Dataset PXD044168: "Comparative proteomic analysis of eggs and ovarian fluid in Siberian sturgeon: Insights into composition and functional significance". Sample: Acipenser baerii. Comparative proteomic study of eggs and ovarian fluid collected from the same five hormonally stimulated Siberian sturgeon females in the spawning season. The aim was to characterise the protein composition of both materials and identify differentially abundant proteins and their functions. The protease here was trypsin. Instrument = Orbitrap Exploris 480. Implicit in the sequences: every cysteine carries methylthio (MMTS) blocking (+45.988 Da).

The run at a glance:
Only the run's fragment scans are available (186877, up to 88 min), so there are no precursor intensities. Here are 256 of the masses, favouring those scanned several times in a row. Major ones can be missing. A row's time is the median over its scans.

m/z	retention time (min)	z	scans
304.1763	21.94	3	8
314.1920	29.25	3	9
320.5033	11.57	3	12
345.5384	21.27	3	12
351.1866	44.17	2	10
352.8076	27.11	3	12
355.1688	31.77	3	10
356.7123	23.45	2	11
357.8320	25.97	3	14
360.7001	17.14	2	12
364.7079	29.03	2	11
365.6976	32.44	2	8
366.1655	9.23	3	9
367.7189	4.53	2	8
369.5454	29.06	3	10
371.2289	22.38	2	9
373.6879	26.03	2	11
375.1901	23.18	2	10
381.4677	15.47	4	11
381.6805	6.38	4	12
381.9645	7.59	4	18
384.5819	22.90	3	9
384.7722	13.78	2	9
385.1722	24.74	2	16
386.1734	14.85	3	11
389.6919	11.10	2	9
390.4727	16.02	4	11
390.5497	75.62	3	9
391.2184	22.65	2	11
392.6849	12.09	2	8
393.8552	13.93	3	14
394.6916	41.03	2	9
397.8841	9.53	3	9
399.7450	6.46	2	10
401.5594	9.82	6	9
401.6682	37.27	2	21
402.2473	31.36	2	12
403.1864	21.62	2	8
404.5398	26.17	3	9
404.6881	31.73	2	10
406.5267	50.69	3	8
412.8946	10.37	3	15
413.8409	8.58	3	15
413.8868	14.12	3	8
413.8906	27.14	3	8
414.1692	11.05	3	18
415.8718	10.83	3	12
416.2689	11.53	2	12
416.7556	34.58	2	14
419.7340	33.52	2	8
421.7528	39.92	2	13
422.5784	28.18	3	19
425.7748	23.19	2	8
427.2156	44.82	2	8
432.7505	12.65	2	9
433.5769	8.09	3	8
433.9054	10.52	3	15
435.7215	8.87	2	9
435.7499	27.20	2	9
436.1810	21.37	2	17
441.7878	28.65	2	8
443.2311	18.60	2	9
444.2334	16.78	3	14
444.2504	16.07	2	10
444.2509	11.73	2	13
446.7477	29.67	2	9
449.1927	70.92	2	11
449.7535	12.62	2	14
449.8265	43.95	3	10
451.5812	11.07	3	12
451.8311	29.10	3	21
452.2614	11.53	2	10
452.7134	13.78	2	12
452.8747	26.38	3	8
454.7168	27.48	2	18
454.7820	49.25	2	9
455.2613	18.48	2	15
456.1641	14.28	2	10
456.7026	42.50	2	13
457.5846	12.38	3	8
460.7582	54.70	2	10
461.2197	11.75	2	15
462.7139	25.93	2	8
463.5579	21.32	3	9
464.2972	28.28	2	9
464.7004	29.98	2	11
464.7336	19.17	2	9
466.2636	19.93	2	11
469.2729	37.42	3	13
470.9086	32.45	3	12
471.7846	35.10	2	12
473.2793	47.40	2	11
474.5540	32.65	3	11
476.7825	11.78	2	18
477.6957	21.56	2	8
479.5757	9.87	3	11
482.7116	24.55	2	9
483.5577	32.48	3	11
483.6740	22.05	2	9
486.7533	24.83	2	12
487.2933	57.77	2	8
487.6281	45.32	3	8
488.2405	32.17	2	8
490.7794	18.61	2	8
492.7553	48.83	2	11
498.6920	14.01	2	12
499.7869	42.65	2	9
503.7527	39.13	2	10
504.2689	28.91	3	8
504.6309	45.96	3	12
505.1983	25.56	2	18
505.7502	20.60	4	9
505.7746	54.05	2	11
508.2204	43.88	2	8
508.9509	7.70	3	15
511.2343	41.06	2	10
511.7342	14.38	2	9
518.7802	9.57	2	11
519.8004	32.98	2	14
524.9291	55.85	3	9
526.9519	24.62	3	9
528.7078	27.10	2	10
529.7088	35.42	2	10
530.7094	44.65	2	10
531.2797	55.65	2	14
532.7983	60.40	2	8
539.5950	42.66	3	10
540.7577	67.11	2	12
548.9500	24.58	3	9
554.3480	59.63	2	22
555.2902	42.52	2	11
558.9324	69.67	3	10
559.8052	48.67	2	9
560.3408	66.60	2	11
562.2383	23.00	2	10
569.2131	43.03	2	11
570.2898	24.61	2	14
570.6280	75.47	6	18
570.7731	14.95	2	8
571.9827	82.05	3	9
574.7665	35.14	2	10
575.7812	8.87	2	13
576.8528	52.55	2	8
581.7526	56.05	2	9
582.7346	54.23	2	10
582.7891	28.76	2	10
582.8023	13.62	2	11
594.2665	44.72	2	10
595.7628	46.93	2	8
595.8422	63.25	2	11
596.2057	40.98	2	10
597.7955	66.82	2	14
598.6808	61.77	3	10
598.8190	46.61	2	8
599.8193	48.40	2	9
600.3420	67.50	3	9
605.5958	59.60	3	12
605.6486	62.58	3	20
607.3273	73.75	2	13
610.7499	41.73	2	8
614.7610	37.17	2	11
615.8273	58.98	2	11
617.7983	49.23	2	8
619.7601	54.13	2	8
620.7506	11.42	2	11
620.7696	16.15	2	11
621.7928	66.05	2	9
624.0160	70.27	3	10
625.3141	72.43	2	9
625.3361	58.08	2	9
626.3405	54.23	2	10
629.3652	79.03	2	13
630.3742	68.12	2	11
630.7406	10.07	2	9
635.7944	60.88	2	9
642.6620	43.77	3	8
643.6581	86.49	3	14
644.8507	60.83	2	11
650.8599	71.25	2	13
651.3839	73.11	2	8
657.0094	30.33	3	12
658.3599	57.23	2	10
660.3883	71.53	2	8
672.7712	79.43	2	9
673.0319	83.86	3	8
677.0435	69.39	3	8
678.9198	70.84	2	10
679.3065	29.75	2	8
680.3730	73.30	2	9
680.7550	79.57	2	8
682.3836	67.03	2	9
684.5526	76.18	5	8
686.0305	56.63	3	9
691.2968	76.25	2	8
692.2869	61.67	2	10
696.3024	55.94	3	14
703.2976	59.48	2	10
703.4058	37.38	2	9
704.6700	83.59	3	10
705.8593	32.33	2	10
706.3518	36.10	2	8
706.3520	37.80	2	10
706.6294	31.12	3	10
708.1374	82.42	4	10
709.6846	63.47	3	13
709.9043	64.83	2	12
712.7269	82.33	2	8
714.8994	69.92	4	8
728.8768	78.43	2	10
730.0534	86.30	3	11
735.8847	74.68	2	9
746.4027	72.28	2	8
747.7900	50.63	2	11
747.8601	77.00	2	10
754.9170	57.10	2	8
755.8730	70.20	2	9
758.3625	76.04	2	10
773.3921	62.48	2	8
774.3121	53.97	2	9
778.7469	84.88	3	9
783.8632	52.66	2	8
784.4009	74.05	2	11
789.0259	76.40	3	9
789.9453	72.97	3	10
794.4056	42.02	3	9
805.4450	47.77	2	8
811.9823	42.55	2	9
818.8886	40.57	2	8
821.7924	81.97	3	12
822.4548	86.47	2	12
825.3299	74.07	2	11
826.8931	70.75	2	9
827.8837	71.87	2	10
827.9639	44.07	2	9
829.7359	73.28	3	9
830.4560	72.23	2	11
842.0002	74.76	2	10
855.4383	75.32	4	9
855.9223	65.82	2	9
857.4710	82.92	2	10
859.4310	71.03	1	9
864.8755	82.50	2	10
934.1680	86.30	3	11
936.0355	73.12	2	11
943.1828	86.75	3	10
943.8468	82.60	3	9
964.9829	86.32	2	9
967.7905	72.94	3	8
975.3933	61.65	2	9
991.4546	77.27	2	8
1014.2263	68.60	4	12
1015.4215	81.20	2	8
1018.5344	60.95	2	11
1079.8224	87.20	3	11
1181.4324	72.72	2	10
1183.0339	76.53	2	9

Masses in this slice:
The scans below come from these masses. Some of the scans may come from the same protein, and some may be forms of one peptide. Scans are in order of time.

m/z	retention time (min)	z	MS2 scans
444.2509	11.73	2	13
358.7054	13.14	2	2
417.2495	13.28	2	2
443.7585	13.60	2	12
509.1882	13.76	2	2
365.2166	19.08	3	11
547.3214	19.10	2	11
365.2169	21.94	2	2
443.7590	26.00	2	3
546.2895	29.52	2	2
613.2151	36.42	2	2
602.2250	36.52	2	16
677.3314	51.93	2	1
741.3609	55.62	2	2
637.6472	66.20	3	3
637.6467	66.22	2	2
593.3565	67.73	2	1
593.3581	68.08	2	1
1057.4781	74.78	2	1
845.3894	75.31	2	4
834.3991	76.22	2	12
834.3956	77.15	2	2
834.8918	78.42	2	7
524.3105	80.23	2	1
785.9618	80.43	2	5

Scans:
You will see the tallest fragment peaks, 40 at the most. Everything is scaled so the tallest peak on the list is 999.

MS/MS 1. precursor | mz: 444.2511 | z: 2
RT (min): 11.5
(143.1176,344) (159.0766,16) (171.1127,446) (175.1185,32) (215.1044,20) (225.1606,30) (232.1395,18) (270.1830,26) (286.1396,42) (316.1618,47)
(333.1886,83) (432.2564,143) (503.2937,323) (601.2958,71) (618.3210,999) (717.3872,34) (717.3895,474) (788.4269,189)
Candidate: VAVN[+0.9840]AVTGR 99%
Source protein: Vitellogenin (E1AW13, Acipenser baerii)
Ions assigned:
  143.1176 a2
  159.0766 int(TG)
  171.1127 b2
  175.1185 y1
  215.1044 int(VN[+0.9840])
  232.1395 y2
  270.1830 b3
  286.1396 int(AVN[+0.9840])
  316.1618 y3-NH3
  333.1886 y3
  432.2564 y4
  503.2937 y5
  601.2958 y6-NH3
  618.3210 y6
  717.3895 y7
  788.4269 y8

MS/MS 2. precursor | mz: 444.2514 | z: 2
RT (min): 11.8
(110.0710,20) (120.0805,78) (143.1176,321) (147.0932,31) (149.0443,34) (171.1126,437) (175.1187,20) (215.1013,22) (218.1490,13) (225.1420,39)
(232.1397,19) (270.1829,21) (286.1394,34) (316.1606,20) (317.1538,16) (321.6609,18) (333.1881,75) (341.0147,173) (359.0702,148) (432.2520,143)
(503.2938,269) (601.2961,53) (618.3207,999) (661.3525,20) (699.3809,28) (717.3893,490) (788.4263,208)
Same precursor as scan 1 and at about the same time. The peaks in common include that scan's y1, y2, y3, y4, y5, y6, y7 and y8.
Candidate: VAVN[+0.9840]AVTGR 99%
Source protein: Vitellogenin (E1AW13, Acipenser baerii)
Ions assigned:
  143.1176 a2
  171.1126 b2
  175.1187 y1
  215.1013 int(VN[+0.9840])
  232.1397 y2
  270.1829 b3
  286.1394 int(AVN[+0.9840])
  316.1606 y3-NH3
  333.1881 y3
  432.2520 y4
  503.2938 y5
  601.2961 y6-NH3
  618.3207 y6
  699.3809 y7-H2O
  717.3893 y7
  788.4263 y8

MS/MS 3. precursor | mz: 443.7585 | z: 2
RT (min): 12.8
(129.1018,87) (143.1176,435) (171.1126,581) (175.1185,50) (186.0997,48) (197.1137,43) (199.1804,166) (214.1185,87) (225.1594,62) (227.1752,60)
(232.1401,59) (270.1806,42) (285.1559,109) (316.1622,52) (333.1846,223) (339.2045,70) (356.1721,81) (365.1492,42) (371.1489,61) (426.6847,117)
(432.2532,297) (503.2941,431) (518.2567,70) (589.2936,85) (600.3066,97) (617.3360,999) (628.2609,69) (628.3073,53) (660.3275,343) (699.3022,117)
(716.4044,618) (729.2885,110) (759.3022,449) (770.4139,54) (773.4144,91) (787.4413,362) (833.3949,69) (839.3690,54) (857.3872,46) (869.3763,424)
Against scan 1, the neutral mass is about 0.99 Da lighter. Shared peaks include that scan's b2, b3, y1, y2, y3, y4 and y5. Moved by the same mass: that scan's y6 to 617.3360, y7 to 716.4044, y8 to 787.4413.
Candidate: VAVNAVTGR 99%
Source protein: Vitellogenin (E1AW13, Acipenser baerii)
Ions assigned:
  143.1176 a2
  171.1126 b2
  175.1185 y1
  214.1185 int(VN)
  232.1401 y2
  270.1806 b3
  285.1559 int(AVN)
  316.1622 y3-NH3
  333.1846 y3
  432.2532 y4
  503.2941 y5
  600.3066 y6-NH3
  617.3360 y6
  716.4044 y7
  770.4139 y8-NH3
  787.4413 y8

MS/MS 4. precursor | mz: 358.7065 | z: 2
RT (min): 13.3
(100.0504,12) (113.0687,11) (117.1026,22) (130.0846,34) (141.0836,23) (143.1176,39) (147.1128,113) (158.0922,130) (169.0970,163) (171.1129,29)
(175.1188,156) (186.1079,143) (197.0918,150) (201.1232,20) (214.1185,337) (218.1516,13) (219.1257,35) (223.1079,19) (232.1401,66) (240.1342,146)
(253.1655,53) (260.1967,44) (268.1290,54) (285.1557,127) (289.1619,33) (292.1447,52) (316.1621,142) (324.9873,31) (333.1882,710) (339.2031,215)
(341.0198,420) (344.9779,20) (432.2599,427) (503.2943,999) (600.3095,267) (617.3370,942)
Relative to scan 3, this peptide measures about 170.10 Da lighter. Shared peaks include that scan's y1, y2, y3, y4, y5 and y6.
Candidate: VNAVTGR 99%
Source protein: Vitellogenin (E1AW13, Acipenser baerii)
Ions assigned:
  143.1176 int(AV-CO)
  158.0922 y1-NH3
  171.1129 int(AV)
  175.1188 y1
  197.0918 b2-NH3
  201.1232 int(VT)
  214.1185 b2
  232.1401 y2
  268.1290 b3-NH3
  285.1557 b3
  316.1621 y3-NH3
  333.1882 y3
  432.2599 y4
  503.2943 y5
  600.3095 y6-NH3
  617.3370 y6

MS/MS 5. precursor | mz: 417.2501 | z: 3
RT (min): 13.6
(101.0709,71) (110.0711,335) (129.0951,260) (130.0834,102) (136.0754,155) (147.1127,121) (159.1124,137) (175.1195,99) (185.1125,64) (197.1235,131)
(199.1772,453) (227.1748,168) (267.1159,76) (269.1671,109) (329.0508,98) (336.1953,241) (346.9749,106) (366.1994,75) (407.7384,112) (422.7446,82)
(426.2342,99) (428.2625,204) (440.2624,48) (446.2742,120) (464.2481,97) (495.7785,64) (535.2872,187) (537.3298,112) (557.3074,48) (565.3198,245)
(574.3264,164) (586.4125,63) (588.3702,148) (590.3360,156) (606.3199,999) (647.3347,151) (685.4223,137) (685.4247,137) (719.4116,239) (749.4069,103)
Candidate: RLASHPSLQIK 99%
Source protein: Vitellogenin (E1AW13, Acipenser baerii)
Ions assigned:
  101.0709 imm Q
  110.0711 imm H
  147.1127 y1
  366.1994 b7-H2O^2+
  422.7446 b8-H2O^2+
  426.2342 int(PSLQ)
  428.2625 b4
  495.7785 b9^2+
  537.3298 a5
  565.3198 b5
  588.3702 y5
  685.4247 y6
  749.4069 b7

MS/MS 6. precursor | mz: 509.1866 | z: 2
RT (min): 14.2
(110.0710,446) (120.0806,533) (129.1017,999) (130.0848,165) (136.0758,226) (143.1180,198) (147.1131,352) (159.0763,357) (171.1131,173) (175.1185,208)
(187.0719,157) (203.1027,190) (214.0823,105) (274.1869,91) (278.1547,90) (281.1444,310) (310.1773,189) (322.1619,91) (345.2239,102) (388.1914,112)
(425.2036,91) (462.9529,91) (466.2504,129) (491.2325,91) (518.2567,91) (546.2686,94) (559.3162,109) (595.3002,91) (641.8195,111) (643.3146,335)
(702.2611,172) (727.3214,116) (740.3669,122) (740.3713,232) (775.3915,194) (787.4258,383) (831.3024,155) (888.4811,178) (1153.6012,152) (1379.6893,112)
Candidate: GEECQDYK 99%
Source protein: Vitellogenin (E1AW13, Acipenser baerii)
Ions assigned:
  129.1017 y1-H2O
  130.0848 y1-NH3
  136.0758 imm Y
  147.1131 y1
  159.0763 a2
  187.0719 b2
  310.1773 y2
  425.2036 y3
  702.2611 y5
  831.3024 y6

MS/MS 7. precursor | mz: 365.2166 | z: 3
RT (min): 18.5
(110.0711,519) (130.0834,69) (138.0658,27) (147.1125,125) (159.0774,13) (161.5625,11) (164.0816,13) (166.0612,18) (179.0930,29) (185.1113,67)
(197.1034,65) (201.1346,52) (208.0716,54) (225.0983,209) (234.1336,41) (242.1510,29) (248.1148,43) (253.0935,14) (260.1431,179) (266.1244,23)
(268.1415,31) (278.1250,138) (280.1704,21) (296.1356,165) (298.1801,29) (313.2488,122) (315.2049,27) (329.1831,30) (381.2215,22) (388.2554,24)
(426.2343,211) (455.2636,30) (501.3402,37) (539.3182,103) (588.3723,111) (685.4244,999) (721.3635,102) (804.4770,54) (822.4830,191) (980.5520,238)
Against scan 5, the neutral mass is about 156.10 Da lighter. The peaks in common include scan 5's y1, y5 and y6.
Candidate: LASHPSLQIK 99%
Source protein: Vitellogenin (E1AW13, Acipenser baerii)
Ions assigned:
  110.0711 imm H
  147.1125 y1
  159.0774 int(AS)
  197.1034 int(SH-CO)
  225.0983 int(SH)
  242.1510 int(LQ)
  278.1250 int(ASH-H2O)
  296.1356 int(ASH)
  329.1831 int(SLQ)
  388.2554 y3
  426.2343 int(PSLQ)
  455.2636 y8^2+
  501.3402 y4
  539.3182 int(PSLQI)
  588.3723 y5
  685.4244 y6
  804.4770 y7-H2O
  822.4830 y7
  980.5520 y9

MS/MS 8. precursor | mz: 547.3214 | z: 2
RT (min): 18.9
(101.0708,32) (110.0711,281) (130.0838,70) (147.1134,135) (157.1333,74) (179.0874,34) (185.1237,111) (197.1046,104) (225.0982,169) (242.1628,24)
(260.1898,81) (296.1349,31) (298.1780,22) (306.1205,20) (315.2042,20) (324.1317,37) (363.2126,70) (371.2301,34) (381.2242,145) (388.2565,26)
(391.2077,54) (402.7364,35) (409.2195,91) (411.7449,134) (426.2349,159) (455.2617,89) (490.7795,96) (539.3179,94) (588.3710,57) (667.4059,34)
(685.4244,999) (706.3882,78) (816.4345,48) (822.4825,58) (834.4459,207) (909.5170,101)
Same neutral mass as scan 7, at another charge and at about the same time. Recurring here: that scan's y1, y3, y5, y6, y7 and y8^2+.
Candidate: LASHPSLQIK 99%
Source protein: Vitellogenin (E1AW13, Acipenser baerii)
Ions assigned:
  101.0708 imm Q
  110.0711 imm H
  130.0838 y1-NH3
  147.1134 y1
  157.1333 a2
  197.1046 int(SH-CO)
  225.0982 int(SH)
  296.1349 int(ASH)
  298.1780 int(PSL)
  371.2301 y3-NH3
  381.2242 a4
  388.2565 y3
  391.2077 b4-H2O
  402.7364 y7-H2O^2+
  409.2195 b4
  411.7449 y7^2+
  426.2349 int(PSLQ)
  455.2617 y8^2+
  490.7795 y9^2+
  539.3179 int(PSLQI)
  588.3710 y5
  685.4244 y6
  706.3882 b7
  816.4345 b8-H2O
  822.4825 y7
  834.4459 b8
  909.5170 y8

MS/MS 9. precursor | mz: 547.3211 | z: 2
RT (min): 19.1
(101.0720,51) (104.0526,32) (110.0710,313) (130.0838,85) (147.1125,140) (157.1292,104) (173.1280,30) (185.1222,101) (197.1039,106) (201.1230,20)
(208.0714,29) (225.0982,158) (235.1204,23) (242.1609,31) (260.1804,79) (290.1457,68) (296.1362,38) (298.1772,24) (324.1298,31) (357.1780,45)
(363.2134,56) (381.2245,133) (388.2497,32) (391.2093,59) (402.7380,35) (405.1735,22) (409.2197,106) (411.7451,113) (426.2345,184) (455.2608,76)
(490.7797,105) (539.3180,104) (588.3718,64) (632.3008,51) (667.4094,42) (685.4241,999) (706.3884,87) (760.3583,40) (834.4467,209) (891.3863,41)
The same neutral mass as scan 7, in a different charge state. The peaks in common include scan 7's y1, y5, y6 and y8^2+.
Candidate: LASHPSLQIK 99%
Source protein: Vitellogenin (E1AW13, Acipenser baerii)
Ions assigned:
  101.0720 imm Q
  110.0710 imm H
  130.0838 y1-NH3
  147.1125 y1
  173.1280 int(SL-CO)
  197.1039 int(SH-CO)
  201.1230 int(SL)
  225.0982 int(SH)
  235.1204 int(HP)
  296.1362 int(ASH)
  298.1772 int(PSL)
  381.2245 a4
  391.2093 b4-H2O
  402.7380 y7-H2O^2+
  409.2197 b4
  411.7451 y7^2+
  426.2345 int(PSLQ)
  455.2608 y8^2+
  490.7797 y9^2+
  539.3180 int(PSLQI)
  588.3718 y5
  667.4094 y6-H2O
  685.4241 y6
  706.3884 b7
  834.4467 b8

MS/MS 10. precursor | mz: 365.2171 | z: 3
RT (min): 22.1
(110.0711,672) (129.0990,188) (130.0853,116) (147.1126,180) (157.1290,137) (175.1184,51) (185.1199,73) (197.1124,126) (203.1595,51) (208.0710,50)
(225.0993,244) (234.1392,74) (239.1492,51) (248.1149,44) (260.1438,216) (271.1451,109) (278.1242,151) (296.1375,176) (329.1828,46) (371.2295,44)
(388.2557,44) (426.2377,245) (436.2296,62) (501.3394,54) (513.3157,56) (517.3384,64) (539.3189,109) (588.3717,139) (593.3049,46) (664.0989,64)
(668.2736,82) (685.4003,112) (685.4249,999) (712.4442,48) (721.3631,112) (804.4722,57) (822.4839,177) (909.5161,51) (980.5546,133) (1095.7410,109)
The same neutral mass as scan 8, at another charge, but 3 min later. Recurring here: scan 8's y1, y3, y5, y6, y7 and y8.
Candidate: LASHPSLQIK 99%
Source protein: Vitellogenin (E1AW13, Acipenser baerii)
Ions assigned:
  110.0711 imm H
  130.0853 y1-NH3
  147.1126 y1
  225.0993 int(SH)
  278.1242 int(ASH-H2O)
  296.1375 int(ASH)
  329.1828 int(SLQ)
  371.2295 y3-NH3
  388.2557 y3
  426.2377 int(PSLQ)
  501.3394 y4
  539.3189 int(PSLQI)
  588.3717 y5
  593.3049 b6
  685.4249 y6
  804.4722 y7-H2O
  822.4839 y7
  909.5161 y8
  980.5546 y9

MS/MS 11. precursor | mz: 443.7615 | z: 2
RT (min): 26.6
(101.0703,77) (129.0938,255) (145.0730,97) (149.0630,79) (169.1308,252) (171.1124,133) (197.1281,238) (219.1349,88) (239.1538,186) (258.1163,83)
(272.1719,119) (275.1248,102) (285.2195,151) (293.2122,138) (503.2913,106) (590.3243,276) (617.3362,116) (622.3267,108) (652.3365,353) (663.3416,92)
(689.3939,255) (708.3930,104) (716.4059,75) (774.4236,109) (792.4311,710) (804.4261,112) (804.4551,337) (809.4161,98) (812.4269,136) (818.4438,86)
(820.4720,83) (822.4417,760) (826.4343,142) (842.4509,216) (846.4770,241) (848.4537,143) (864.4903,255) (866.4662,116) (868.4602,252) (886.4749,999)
The same precursor as scan 3, but 14 min later. Shared peaks include that scan's b2, y5, y6 and y7.
Candidate: VAVNAVTGR 90%
Source protein: Vitellogenin (E1AW13, Acipenser baerii)
Ions assigned:
  171.1124 b2
  503.2913 y5
  617.3362 y6
  716.4059 y7

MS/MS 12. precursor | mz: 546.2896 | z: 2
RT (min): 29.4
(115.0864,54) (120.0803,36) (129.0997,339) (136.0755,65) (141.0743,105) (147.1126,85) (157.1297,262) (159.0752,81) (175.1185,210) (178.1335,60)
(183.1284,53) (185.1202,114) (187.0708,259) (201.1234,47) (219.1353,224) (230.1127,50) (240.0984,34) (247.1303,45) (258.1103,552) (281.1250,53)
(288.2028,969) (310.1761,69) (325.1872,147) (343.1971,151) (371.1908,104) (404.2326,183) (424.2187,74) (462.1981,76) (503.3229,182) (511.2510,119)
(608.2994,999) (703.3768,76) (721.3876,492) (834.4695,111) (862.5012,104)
Candidate: ADAILPSNYK 99%
Source protein: Vitellogenin (E1AW13, Acipenser baerii)
Ions assigned:
  136.0755 imm Y
  147.1126 y1
  159.0752 a2
  187.0708 b2
  230.1127 a3
  240.0984 b3-H2O
  258.1103 b3
  310.1761 y2
  343.1971 a4
  371.1908 b4
  424.2187 y3
  462.1981 int(PSNY)
  511.2510 y4
  608.2994 y5
  703.3768 y6-H2O
  721.3876 y6
  834.4695 y7

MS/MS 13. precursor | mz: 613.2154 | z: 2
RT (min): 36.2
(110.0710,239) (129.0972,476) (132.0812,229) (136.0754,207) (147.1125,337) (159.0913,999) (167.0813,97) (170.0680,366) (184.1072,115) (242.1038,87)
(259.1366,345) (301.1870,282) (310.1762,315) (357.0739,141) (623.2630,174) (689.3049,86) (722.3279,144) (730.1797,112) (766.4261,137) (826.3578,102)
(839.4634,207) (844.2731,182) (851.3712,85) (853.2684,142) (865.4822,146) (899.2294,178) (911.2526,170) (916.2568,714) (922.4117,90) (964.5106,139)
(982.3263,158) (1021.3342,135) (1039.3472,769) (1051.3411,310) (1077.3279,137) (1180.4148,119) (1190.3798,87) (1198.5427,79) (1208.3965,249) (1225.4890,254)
Relative to scan 6, this peptide measures about 208.06 Da heavier. The peaks in common include scan 6's y1 and y2. Moved by the same mass: scan 6's y6 to 1039.3472 (y8 here).
Candidate: WGEECQDYK with a sodium ion in place of a proton (+21.982 Da); the site is not settled 90%
Source protein: Vitellogenin (E1AW13, Acipenser baerii)
Ions assigned:
  136.0754 imm Y
  147.1125 y1
  159.0913 imm W
  310.1762 y2
  899.2294 b7-NH3
  916.2568 b7
  982.3263 y7
  1021.3342 y8-H2O
  1039.3472 y8

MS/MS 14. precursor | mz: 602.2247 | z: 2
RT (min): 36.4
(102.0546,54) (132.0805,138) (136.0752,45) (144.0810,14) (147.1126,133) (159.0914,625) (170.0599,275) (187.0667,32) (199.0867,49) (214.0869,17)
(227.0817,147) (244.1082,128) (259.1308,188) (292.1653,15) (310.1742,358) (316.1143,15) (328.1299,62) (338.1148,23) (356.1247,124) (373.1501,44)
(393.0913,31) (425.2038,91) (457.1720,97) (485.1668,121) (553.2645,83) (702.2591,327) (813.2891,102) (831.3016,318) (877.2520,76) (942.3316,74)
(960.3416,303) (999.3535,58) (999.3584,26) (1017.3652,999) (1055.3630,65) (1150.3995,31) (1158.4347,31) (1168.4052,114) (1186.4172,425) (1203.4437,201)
Against scan 13, this peptide measures about 21.98 Da lighter. The peaks in common include that scan's y1 and y2. Moved by the same mass: that scan's y7 to 960.3416, y8 to 1017.3652.
Candidate: WGEECQDYK 99%
Source protein: Vitellogenin (E1AW13, Acipenser baerii)
Ions assigned:
  102.0546 imm E
  136.0752 imm Y
  147.1126 y1
  159.0914 imm W
  244.1082 b2
  292.1653 y2-H2O
  310.1742 y2
  316.1143 int(GEE)
  373.1501 b3
  393.0913 int(CQD)
  425.2038 y3
  553.2645 y4
  702.2591 y5
  813.2891 y6-H2O
  831.3016 y6
  877.2520 b7-NH3
  942.3316 y7-H2O
  960.3416 y7
  999.3535 y8-H2O
  1017.3652 y8
  1203.4437 precursor

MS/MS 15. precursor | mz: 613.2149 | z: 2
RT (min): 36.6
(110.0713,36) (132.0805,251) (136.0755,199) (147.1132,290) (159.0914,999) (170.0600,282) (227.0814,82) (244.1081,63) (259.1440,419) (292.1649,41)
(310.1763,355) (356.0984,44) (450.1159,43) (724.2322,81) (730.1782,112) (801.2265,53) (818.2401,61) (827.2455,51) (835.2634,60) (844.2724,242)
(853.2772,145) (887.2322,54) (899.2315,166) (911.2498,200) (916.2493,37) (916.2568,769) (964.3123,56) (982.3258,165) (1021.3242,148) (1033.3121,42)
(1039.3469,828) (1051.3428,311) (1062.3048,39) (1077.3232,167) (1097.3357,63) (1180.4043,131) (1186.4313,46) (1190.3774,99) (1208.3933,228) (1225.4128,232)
The same precursor as scan 13 and at about the same time. A modification may sit on another residue here, which would move the fragments between the two sites. The peaks in common include that scan's b7, y1, y2, y7 and y8.
Candidate: WGEECQDYK plus a sodium ion in place of a proton (+21.982 Da), site not determined 90%
Source protein: Vitellogenin (E1AW13, Acipenser baerii)
Ions assigned:
  136.0755 imm Y
  147.1132 y1
  159.0914 imm W
  244.1081 b2
  292.1649 y2-H2O
  310.1763 y2
  853.2772 y6
  899.2315 b7-NH3
  916.2568 b7
  964.3123 y7-H2O
  982.3258 y7
  1039.3469 y8

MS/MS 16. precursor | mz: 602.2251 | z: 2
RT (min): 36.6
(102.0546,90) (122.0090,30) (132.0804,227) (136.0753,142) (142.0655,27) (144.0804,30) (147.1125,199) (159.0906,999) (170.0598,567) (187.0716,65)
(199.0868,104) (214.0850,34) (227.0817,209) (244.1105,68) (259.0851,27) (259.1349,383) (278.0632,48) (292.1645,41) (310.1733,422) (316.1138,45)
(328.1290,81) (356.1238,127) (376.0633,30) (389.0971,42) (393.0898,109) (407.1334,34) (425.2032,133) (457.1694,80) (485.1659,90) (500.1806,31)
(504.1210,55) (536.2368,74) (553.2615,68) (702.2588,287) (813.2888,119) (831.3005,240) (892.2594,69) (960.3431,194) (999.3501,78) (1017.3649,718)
Same precursor as scan 14 and at about the same time. Recurring here: that scan's y1, y2, y3, y4, y5, y6, y7 and y8.
Candidate: WGEECQDYK 99%
Source protein: Vitellogenin (E1AW13, Acipenser baerii)
Ions assigned:
  102.0546 imm E
  136.0753 imm Y
  147.1125 y1
  159.0906 imm W
  187.0716 int(GE)
  244.1105 b2
  278.0632 int(CQ)
  292.1645 y2-H2O
  310.1733 y2
  316.1138 int(GEE)
  393.0898 int(CQD)
  425.2032 y3
  500.1806 y8-H2O^2+
  536.2368 y4-NH3
  553.2615 y4
  702.2588 y5
  813.2888 y6-H2O
  831.3005 y6
  960.3431 y7
  999.3501 y8-H2O
  1017.3649 y8

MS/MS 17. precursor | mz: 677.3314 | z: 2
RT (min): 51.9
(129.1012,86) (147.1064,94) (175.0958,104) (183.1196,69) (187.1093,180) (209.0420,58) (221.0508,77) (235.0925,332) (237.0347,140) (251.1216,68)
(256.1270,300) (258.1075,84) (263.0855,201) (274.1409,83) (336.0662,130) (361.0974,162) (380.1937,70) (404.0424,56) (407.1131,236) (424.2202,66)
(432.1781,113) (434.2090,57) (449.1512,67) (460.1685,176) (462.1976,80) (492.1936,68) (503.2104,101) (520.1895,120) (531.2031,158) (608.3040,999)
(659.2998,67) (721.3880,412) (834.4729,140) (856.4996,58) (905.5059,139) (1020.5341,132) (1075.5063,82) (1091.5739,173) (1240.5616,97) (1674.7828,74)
Relative to scan 12, this peptide measures about 262.08 Da heavier. The peaks in common include scan 12's y3, y5, y6 and y7. Moved by the same mass: scan 12's b2 to 449.1512 (b4 here), b3 to 520.1895 (b5 here).
Candidate: ICADAILPSNYK 99%
Source protein: Vitellogenin (E1AW13, Acipenser baerii)
Ions assigned:
  129.1012 y1-H2O
  235.0925 a2
  258.1075 int(ADA)
  263.0855 b2
  336.0662 int(CAD)
  424.2202 y3
  449.1512 b4
  462.1976 int(PSNY)
  492.1936 a5
  520.1895 b5
  608.3040 y5
  721.3880 y6
  834.4729 y7
  905.5059 y8
  1020.5341 y9
  1091.5739 y10
  1240.5616 y11

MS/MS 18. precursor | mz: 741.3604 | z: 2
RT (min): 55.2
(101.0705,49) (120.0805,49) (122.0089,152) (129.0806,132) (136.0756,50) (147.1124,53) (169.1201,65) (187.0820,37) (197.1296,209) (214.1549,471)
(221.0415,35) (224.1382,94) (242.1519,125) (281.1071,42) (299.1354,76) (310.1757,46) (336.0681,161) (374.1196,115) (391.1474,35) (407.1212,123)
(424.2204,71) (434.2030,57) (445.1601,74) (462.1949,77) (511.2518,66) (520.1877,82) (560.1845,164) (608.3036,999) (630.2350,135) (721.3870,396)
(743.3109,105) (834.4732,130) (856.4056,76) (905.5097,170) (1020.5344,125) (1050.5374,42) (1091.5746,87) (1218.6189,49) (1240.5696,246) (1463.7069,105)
Against scan 17, the neutral mass is about 128.06 Da heavier. Shared peaks include scan 17's y3, y5, y6, y7, y8, y9, y10 and y11. Shifted by that mass: that scan's b2 to 391.1474 (b3 here).
Candidate: QICADAILPSNYK 99%
Source protein: Vitellogenin (E1AW13, Acipenser baerii)
Ions assigned:
  101.0705 a1
  136.0756 imm Y
  147.1124 y1
  214.1549 a2
  221.0415 int(CA)
  224.1382 b2-H2O
  242.1519 b2
  299.1354 int(PSN)
  310.1757 y2
  336.0681 int(CAD)
  374.1196 b3-NH3
  391.1474 b3
  424.2204 y3
  445.1601 b4-NH3
  462.1949 int(PSNY)
  511.2518 y4
  560.1845 b5-NH3
  608.3036 y5
  630.2350 b6-H2O
  721.3870 y6
  834.4732 y7
  856.4056 b8-H2O
  905.5097 y8
  1020.5344 y9
  1091.5746 y10
  1240.5696 y11

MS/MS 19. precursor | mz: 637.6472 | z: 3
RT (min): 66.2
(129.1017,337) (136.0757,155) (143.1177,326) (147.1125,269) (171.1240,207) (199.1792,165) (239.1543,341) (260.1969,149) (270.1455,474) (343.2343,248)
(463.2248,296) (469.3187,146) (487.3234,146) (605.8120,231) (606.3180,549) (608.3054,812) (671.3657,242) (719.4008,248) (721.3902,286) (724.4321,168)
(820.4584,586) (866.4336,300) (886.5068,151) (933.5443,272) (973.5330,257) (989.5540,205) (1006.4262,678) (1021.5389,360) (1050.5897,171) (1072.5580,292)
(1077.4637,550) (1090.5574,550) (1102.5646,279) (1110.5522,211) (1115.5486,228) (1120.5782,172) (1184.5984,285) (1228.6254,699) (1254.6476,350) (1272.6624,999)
Relative to scan 18, this peptide measures about 429.21 Da heavier. The peaks in common include scan 18's y1, y5 and y6. Moved by the same mass: scan 18's b2 to 671.3657 (b5 here).
Candidate: SRWQICADAILPSNYK 90%
Source protein: Vitellogenin (E1AW13, Acipenser baerii)
Ions assigned:
  129.1017 y1-H2O
  136.0757 imm Y
  147.1125 y1
  608.3054 y5
  671.3657 b5
  721.3902 y6
  1006.4262 b8
  1077.4637 b9

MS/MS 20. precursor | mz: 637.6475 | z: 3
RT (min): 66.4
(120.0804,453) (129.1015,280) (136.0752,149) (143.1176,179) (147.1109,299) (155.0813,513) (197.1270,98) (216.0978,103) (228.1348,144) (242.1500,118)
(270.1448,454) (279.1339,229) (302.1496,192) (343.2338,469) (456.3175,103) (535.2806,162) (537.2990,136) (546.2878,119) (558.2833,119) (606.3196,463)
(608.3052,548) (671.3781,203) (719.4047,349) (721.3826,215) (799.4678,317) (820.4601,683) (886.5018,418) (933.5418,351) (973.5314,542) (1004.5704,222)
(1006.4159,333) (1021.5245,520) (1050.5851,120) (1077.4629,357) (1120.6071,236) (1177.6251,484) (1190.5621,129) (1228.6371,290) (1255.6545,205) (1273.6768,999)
Same precursor as scan 19 and at about the same time. Shared peaks include scan 19's b8, b9, y1, y5 and y6.
Candidate: SRWQICADAILPSNYK 90%
Source protein: Vitellogenin (E1AW13, Acipenser baerii)
Ions assigned:
  129.1015 y1-H2O
  136.0752 imm Y
  147.1109 y1
  546.2878 y10^2+
  558.2833 b4
  608.3052 y5
  721.3826 y6
  1006.4159 b8
  1077.4629 b9
  1190.5621 b10

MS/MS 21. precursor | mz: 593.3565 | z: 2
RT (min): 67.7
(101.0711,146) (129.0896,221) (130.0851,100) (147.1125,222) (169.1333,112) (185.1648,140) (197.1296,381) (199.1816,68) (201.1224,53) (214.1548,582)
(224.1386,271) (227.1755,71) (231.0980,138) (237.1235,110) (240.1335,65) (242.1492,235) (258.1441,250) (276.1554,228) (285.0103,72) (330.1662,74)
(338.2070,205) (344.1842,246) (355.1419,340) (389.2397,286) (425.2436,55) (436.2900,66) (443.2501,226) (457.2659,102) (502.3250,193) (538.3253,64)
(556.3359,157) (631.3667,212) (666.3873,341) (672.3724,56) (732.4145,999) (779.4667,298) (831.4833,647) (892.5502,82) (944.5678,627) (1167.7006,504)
Candidate: QLLVTEIIEK 99%
Source protein: Vitellogenin (E1AW13, Acipenser baerii)
Ions assigned:
  101.0711 a1
  130.0851 y1-NH3
  147.1125 y1
  199.1816 int(LL-CO)
  201.1224 int(VT)
  214.1548 a2
  224.1386 b2-H2O
  227.1755 int(LL)
  231.0980 int(TE)
  242.1492 b2
  258.1441 y2-H2O
  276.1554 y2
  330.1662 int(VTE)
  338.2070 b3-NH3
  344.1842 int(TEI)
  389.2397 y3
  436.2900 b4-H2O
  443.2501 int(LVTE)
  457.2659 int(TEII)
  502.3250 y4
  538.3253 b5-NH3
  631.3667 y5
  666.3873 b6-H2O
  732.4145 y6
  779.4667 b7-H2O
  831.4833 y7
  892.5502 b8-H2O
  944.5678 y8

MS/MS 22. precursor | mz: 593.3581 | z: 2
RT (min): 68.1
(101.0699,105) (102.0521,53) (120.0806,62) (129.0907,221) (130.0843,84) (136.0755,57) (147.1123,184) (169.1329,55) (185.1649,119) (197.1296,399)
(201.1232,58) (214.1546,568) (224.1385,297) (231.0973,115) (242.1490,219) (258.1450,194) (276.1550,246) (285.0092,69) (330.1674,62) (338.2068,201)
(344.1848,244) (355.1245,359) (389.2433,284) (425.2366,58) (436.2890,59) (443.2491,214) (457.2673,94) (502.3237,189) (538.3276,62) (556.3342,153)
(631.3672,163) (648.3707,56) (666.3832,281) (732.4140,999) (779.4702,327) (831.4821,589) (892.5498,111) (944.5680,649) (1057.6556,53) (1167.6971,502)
Same precursor as scan 21 and at about the same time. Shared peaks include scan 21's y1, y2, y3, y4, y5, y6, y7 and y8.
Candidate: QLLVTEIIEK 99%
Source protein: Vitellogenin (E1AW13, Acipenser baerii)
Ions assigned:
  101.0699 a1
  130.0843 y1-NH3
  147.1123 y1
  201.1232 int(VT)
  214.1546 a2
  224.1385 b2-H2O
  231.0973 int(TE)
  242.1490 b2
  258.1450 y2-H2O
  276.1550 y2
  330.1674 int(VTE)
  338.2068 b3-NH3
  389.2433 y3
  436.2890 b4-H2O
  443.2491 int(LVTE)
  457.2673 int(TEII)
  502.3237 y4
  538.3276 b5-NH3
  631.3672 y5
  666.3832 b6-H2O
  732.4140 y6
  779.4702 b7-H2O
  831.4821 y7
  892.5498 b8-H2O
  944.5680 y8
  1057.6556 y9

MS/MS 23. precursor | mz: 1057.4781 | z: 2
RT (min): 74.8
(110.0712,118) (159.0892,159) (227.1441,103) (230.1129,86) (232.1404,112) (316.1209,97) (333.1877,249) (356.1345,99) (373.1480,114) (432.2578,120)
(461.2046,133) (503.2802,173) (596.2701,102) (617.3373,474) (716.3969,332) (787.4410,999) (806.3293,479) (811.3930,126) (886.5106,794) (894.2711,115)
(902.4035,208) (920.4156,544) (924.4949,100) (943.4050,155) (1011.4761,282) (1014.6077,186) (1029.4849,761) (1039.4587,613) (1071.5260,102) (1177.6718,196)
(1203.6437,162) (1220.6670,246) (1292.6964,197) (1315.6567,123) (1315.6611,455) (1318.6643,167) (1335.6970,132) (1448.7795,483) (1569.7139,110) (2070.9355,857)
Candidate: unknown

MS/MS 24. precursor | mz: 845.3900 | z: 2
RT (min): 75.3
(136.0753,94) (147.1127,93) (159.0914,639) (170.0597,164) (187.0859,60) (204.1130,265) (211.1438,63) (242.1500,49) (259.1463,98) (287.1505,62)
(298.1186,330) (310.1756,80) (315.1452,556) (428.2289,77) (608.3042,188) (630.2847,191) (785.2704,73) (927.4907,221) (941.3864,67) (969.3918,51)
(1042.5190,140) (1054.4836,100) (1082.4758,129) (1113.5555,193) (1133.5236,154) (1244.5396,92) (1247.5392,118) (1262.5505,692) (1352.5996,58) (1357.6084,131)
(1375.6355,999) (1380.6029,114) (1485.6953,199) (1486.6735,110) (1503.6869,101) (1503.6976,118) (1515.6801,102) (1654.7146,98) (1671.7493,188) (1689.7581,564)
Compared with scan 18, this peptide measures about 208.06 Da heavier. Recurring here: scan 18's y1, y2 and y5. Moved by the same mass: scan 18's y7 to 1042.5190 (y9 here), y8 to 1113.5555 (y10 here).
Candidate: WQICADAILPSNYK with a sodium ion in place of a proton (+21.982 Da) (unlocalised) 90%
Source protein: Vitellogenin (E1AW13, Acipenser baerii)
Ions assigned:
  136.0753 imm Y
  147.1127 y1
  159.0914 imm W
  211.1438 int(LP)
  242.1500 int(QI)
  287.1505 a2
  298.1186 b2-NH3
  310.1756 y2
  315.1452 b2
  428.2289 b3
  608.3042 y5
  785.2704 b6
  969.3918 b8
  1042.5190 y9
  1054.4836 a9
  1082.4758 b9
  1113.5555 y10
  1244.5396 y11-H2O
  1262.5505 y11
  1375.6355 y12
  1380.6029 b12
  1485.6953 y13-H2O
  1486.6735 y13-NH3
  1503.6976 y13

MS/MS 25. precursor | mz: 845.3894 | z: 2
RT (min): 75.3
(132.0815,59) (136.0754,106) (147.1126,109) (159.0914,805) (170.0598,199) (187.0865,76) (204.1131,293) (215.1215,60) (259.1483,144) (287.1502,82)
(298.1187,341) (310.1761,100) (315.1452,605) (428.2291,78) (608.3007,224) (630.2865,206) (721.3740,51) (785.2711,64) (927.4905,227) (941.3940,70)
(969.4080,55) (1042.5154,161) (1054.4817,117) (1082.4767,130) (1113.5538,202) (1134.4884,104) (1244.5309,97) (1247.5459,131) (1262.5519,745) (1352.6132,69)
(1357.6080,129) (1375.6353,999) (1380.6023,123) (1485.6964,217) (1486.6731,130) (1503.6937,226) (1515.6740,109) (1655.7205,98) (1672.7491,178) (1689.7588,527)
Same precursor as scan 24 and at about the same time. Shared peaks include that scan's y1, y2, y5, y9, y10, y11, y12 and y13.
Candidate: WQICADAILPSNYK, carrying a sodium ion in place of a proton (+21.982 Da) at an undetermined site 90%
Source protein: Vitellogenin (E1AW13, Acipenser baerii)
Ions assigned:
  136.0754 imm Y
  147.1126 y1
  159.0914 imm W
  287.1502 a2
  298.1187 b2-NH3
  310.1761 y2
  315.1452 b2
  428.2291 b3
  608.3007 y5
  785.2711 b6
  1042.5154 y9
  1054.4817 a9
  1082.4767 b9
  1113.5538 y10
  1244.5309 y11-H2O
  1262.5519 y11
  1352.6132 a12
  1375.6353 y12
  1380.6023 b12
  1485.6964 y13-H2O
  1486.6731 y13-NH3
  1503.6937 y13

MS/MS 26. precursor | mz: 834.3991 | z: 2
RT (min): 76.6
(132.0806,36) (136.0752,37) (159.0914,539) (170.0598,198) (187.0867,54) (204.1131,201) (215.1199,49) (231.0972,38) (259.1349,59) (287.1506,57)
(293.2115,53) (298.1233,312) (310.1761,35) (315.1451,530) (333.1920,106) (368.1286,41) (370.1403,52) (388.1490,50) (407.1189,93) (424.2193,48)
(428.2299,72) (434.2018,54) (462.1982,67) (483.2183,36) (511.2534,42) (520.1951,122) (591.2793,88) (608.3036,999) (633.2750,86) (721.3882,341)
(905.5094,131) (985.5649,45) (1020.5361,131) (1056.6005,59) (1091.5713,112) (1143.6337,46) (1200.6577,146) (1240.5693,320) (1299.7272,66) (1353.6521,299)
Relative to scan 25, this peptide measures about 21.98 Da lighter. Recurring here: scan 25's b2, b3, y2 and y5. Moved by the same mass: that scan's y9 to 1020.5361, y10 to 1091.5713, y11 to 1240.5693, y12 to 1353.6521.
Candidate: WQICADAILPSNYK 99%
Source protein: Vitellogenin (E1AW13, Acipenser baerii)
Ions assigned:
  136.0752 imm Y
  159.0914 imm W
  287.1506 a2
  310.1761 y2
  315.1451 b2
  424.2193 y3
  428.2299 b3
  462.1982 int(PSNY)
  511.2534 y4
  591.2793 y5-NH3
  608.3036 y5
  721.3882 y6
  905.5094 y8
  1020.5361 y9
  1091.5713 y10
  1240.5693 y11
  1353.6521 y12

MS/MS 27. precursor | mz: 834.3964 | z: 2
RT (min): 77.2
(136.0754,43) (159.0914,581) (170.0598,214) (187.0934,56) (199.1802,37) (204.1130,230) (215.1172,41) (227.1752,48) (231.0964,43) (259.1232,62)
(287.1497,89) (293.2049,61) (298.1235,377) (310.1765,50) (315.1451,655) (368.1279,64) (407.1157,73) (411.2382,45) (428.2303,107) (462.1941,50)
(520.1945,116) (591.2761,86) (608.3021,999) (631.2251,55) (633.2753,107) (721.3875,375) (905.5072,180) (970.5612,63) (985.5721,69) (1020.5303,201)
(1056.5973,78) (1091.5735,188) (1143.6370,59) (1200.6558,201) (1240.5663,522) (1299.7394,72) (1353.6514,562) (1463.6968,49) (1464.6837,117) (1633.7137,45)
The same precursor as scan 26. The peaks in common include scan 26's y2, y5, y6, y8, y9, y10, y11 and y12.
Candidate: WQICADAILPSNYK 99%
Source protein: Vitellogenin (E1AW13, Acipenser baerii)
Ions assigned:
  136.0754 imm Y
  159.0914 imm W
  199.1802 int(IL-CO)
  227.1752 int(IL)
  287.1497 a2
  310.1765 y2
  315.1451 b2
  428.2303 b3
  462.1941 int(PSNY)
  591.2761 y5-NH3
  608.3021 y5
  721.3875 y6
  905.5072 y8
  1020.5303 y9
  1091.5735 y10
  1240.5663 y11
  1353.6514 y12
  1463.6968 y13-H2O
  1464.6837 y13-NH3

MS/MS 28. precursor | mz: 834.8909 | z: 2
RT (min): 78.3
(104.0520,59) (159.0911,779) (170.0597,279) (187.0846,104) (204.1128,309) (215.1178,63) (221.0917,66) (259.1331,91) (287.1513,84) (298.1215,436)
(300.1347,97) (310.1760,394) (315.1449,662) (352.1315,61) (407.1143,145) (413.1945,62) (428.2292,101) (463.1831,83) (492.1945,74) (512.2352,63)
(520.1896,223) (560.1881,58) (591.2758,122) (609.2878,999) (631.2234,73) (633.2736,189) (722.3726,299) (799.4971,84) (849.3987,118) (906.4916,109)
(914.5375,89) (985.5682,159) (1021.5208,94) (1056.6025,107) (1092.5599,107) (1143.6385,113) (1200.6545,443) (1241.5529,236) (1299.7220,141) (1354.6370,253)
Against scan 26, the neutral mass is about 0.98 Da heavier. The peaks in common include that scan's b2, b3 and y2. Shifted by that mass: that scan's y4 to 512.2352, y5 to 609.2878, y6 to 722.3726, y8 to 906.4916, y9 to 1021.5208.
Candidate: WQICADAILPSN[+0.9840]YK 99%
Source protein: Vitellogenin (E1AW13, Acipenser baerii)
Ions assigned:
  159.0911 imm W
  287.1513 a2
  298.1215 b2-NH3
  310.1760 y2
  315.1449 b2
  428.2292 b3
  463.1831 int(PSN[+0.9840]Y)
  512.2352 y4
  591.2758 y5-H2O
  609.2878 y5
  722.3726 y6
  906.4916 y8
  1021.5208 y9
  1092.5599 y10
  1241.5529 y11
  1354.6370 y12

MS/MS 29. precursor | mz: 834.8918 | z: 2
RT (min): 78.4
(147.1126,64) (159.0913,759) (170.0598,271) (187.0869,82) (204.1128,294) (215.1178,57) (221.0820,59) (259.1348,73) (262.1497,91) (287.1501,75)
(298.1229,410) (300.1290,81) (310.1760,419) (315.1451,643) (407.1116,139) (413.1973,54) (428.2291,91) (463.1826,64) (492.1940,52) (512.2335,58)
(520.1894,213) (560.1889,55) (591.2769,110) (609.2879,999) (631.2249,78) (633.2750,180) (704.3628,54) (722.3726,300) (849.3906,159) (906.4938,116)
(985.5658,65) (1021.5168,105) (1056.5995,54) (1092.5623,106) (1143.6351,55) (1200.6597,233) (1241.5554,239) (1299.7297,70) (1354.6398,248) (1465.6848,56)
Same precursor as scan 28 and at about the same time. The peaks in common include that scan's y4, y5, y6, y8, y9, y10, y11 and y12.
Candidate: WQICADAILPSN[+0.9840]YK 99%
Source protein: Vitellogenin (E1AW13, Acipenser baerii)
Ions assigned:
  147.1126 y1
  159.0913 imm W
  287.1501 a2
  310.1760 y2
  315.1451 b2
  428.2291 b3
  463.1826 int(PSN[+0.9840]Y)
  512.2335 y4
  591.2769 y5-H2O
  609.2879 y5
  704.3628 y6-H2O
  722.3726 y6
  906.4938 y8
  1021.5168 y9
  1092.5623 y10
  1241.5554 y11
  1354.6398 y12

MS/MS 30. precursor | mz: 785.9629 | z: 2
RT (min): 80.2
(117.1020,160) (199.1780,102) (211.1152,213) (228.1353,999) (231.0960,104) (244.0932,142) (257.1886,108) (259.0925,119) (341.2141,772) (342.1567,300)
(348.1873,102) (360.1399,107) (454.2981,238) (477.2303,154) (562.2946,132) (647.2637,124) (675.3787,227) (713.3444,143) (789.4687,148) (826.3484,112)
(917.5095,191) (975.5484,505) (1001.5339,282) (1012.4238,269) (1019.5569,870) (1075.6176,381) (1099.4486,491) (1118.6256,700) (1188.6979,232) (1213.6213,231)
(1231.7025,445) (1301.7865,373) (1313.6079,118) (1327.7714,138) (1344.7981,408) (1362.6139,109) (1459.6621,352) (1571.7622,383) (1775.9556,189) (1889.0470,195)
Candidate: VQLLVTEIIEK[+43.0058]SR 90%
Source protein: Vitellogenin (E1AW13, Acipenser baerii)
Ions assigned:
  228.1353 b2
  341.2141 b3
  454.2981 b4
  562.2946 y4
  675.3787 y5
  917.5095 y7
  1001.5339 y8-NH3

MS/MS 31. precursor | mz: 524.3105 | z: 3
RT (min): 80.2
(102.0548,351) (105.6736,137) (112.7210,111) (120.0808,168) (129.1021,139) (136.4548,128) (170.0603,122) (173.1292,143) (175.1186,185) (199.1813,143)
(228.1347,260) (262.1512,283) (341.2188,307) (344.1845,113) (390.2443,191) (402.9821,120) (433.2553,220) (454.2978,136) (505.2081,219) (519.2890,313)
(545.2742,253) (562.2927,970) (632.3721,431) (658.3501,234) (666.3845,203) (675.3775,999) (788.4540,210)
Same neutral mass as scan 30, at another charge and at about the same time. Shared peaks include scan 30's b2, b3, b4, y4 and y5.
Candidate: VQLLVTEIIEK[+43.0058]SR 90%
Source protein: Vitellogenin (E1AW13, Acipenser baerii)
Ions assigned:
  102.0548 imm E
  175.1186 y1
  228.1347 b2
  262.1512 y2
  341.2188 b3
  433.2553 y3
  454.2978 b4
  545.2742 y4-NH3
  562.2927 y4
  658.3501 y5-NH3
  675.3775 y5
  788.4540 y6

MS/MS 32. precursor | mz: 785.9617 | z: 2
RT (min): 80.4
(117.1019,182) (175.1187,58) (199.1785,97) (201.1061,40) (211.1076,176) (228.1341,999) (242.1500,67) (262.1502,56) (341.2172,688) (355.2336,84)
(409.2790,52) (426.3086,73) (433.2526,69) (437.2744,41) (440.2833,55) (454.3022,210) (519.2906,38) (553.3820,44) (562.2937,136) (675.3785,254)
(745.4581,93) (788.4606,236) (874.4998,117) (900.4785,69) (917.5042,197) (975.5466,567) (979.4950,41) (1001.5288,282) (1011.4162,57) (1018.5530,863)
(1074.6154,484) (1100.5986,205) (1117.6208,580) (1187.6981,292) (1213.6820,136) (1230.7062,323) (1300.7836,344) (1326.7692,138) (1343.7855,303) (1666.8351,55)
Same neutral mass as scan 31, at another charge and at about the same time. Recurring here: that scan's b3, b4, y1, y2, y3, y4, y5 and y6.
Candidate: VQLLVTEIIEK[+43.0058]SR 90%
Source protein: Vitellogenin (E1AW13, Acipenser baerii)
Ions assigned:
  175.1187 y1
  211.1076 b2-NH3
  228.1341 b2
  242.1500 int(QL)
  262.1502 y2
  341.2172 b3
  355.2336 int(QLL)
  426.3086 a4
  433.2526 y3
  437.2744 b4-NH3
  454.3022 b4
  562.2937 y4
  675.3785 y5
  788.4606 y6
  900.4785 y7-NH3
  917.5042 y7
  1001.5288 y8-NH3
  1018.5530 y8
  1100.5986 y9-NH3
  1117.6208 y9
  1213.6820 y10-NH3
  1230.7062 y10
  1326.7692 y11-NH3
  1343.7855 y11

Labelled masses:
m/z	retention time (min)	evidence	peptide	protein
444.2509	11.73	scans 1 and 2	VAVN[+0.9840]AVTGR	Vitellogenin (E1AW13)
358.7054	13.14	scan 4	VNAVTGR	Vitellogenin (E1AW13)
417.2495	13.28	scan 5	RLASHPSLQIK	Vitellogenin (E1AW13)
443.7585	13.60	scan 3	VAVNAVTGR	Vitellogenin (E1AW13)
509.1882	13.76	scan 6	GEECQDYK	Vitellogenin (E1AW13)
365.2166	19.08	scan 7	LASHPSLQIK	Vitellogenin (E1AW13)
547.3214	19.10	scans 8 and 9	LASHPSLQIK	Vitellogenin (E1AW13)
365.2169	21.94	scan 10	LASHPSLQIK	Vitellogenin (E1AW13)
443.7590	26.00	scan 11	VAVNAVTGR	Vitellogenin (E1AW13)
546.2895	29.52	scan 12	ADAILPSNYK	Vitellogenin (E1AW13)
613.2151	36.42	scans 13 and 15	WGEECQDYK and a sodium ion in place of a proton (+21.982 Da), position not fixed by the fragments	Vitellogenin (E1AW13)
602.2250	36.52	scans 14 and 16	WGEECQDYK	Vitellogenin (E1AW13)
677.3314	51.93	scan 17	ICADAILPSNYK	Vitellogenin (E1AW13)
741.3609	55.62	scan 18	QICADAILPSNYK	Vitellogenin (E1AW13)
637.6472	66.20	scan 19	SRWQICADAILPSNYK	Vitellogenin (E1AW13)
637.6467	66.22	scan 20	SRWQICADAILPSNYK	Vitellogenin (E1AW13)
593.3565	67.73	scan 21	QLLVTEIIEK	Vitellogenin (E1AW13)
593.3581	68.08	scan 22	QLLVTEIIEK	Vitellogenin (E1AW13)
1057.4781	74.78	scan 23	no label	-
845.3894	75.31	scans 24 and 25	WQICADAILPSNYK and a sodium ion in place of a proton (+21.982 Da), position not fixed by the fragments	Vitellogenin (E1AW13)
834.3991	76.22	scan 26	WQICADAILPSNYK	Vitellogenin (E1AW13)
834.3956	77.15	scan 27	WQICADAILPSNYK	Vitellogenin (E1AW13)
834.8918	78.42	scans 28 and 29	WQICADAILPSN[+0.9840]YK	Vitellogenin (E1AW13)
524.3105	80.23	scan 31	VQLLVTEIIEK[+43.0058]SR	Vitellogenin (E1AW13)
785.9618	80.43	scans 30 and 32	VQLLVTEIIEK[+43.0058]SR	Vitellogenin (E1AW13)

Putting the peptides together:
- Scans 1, 2, 3, 4, 5, 6, 7, 8, 9, 10, 11, 12, 13, 14, 15, 16, 17, 18, 19, 20, 21, 22, 24, 25, 26, 27, 28, 29, 30, 31 and 32: 13 peptides of Vitellogenin (E1AW13, Acipenser baerii). These scans cover residues 1315-1341 and 1348-1375 of its 1669 residues.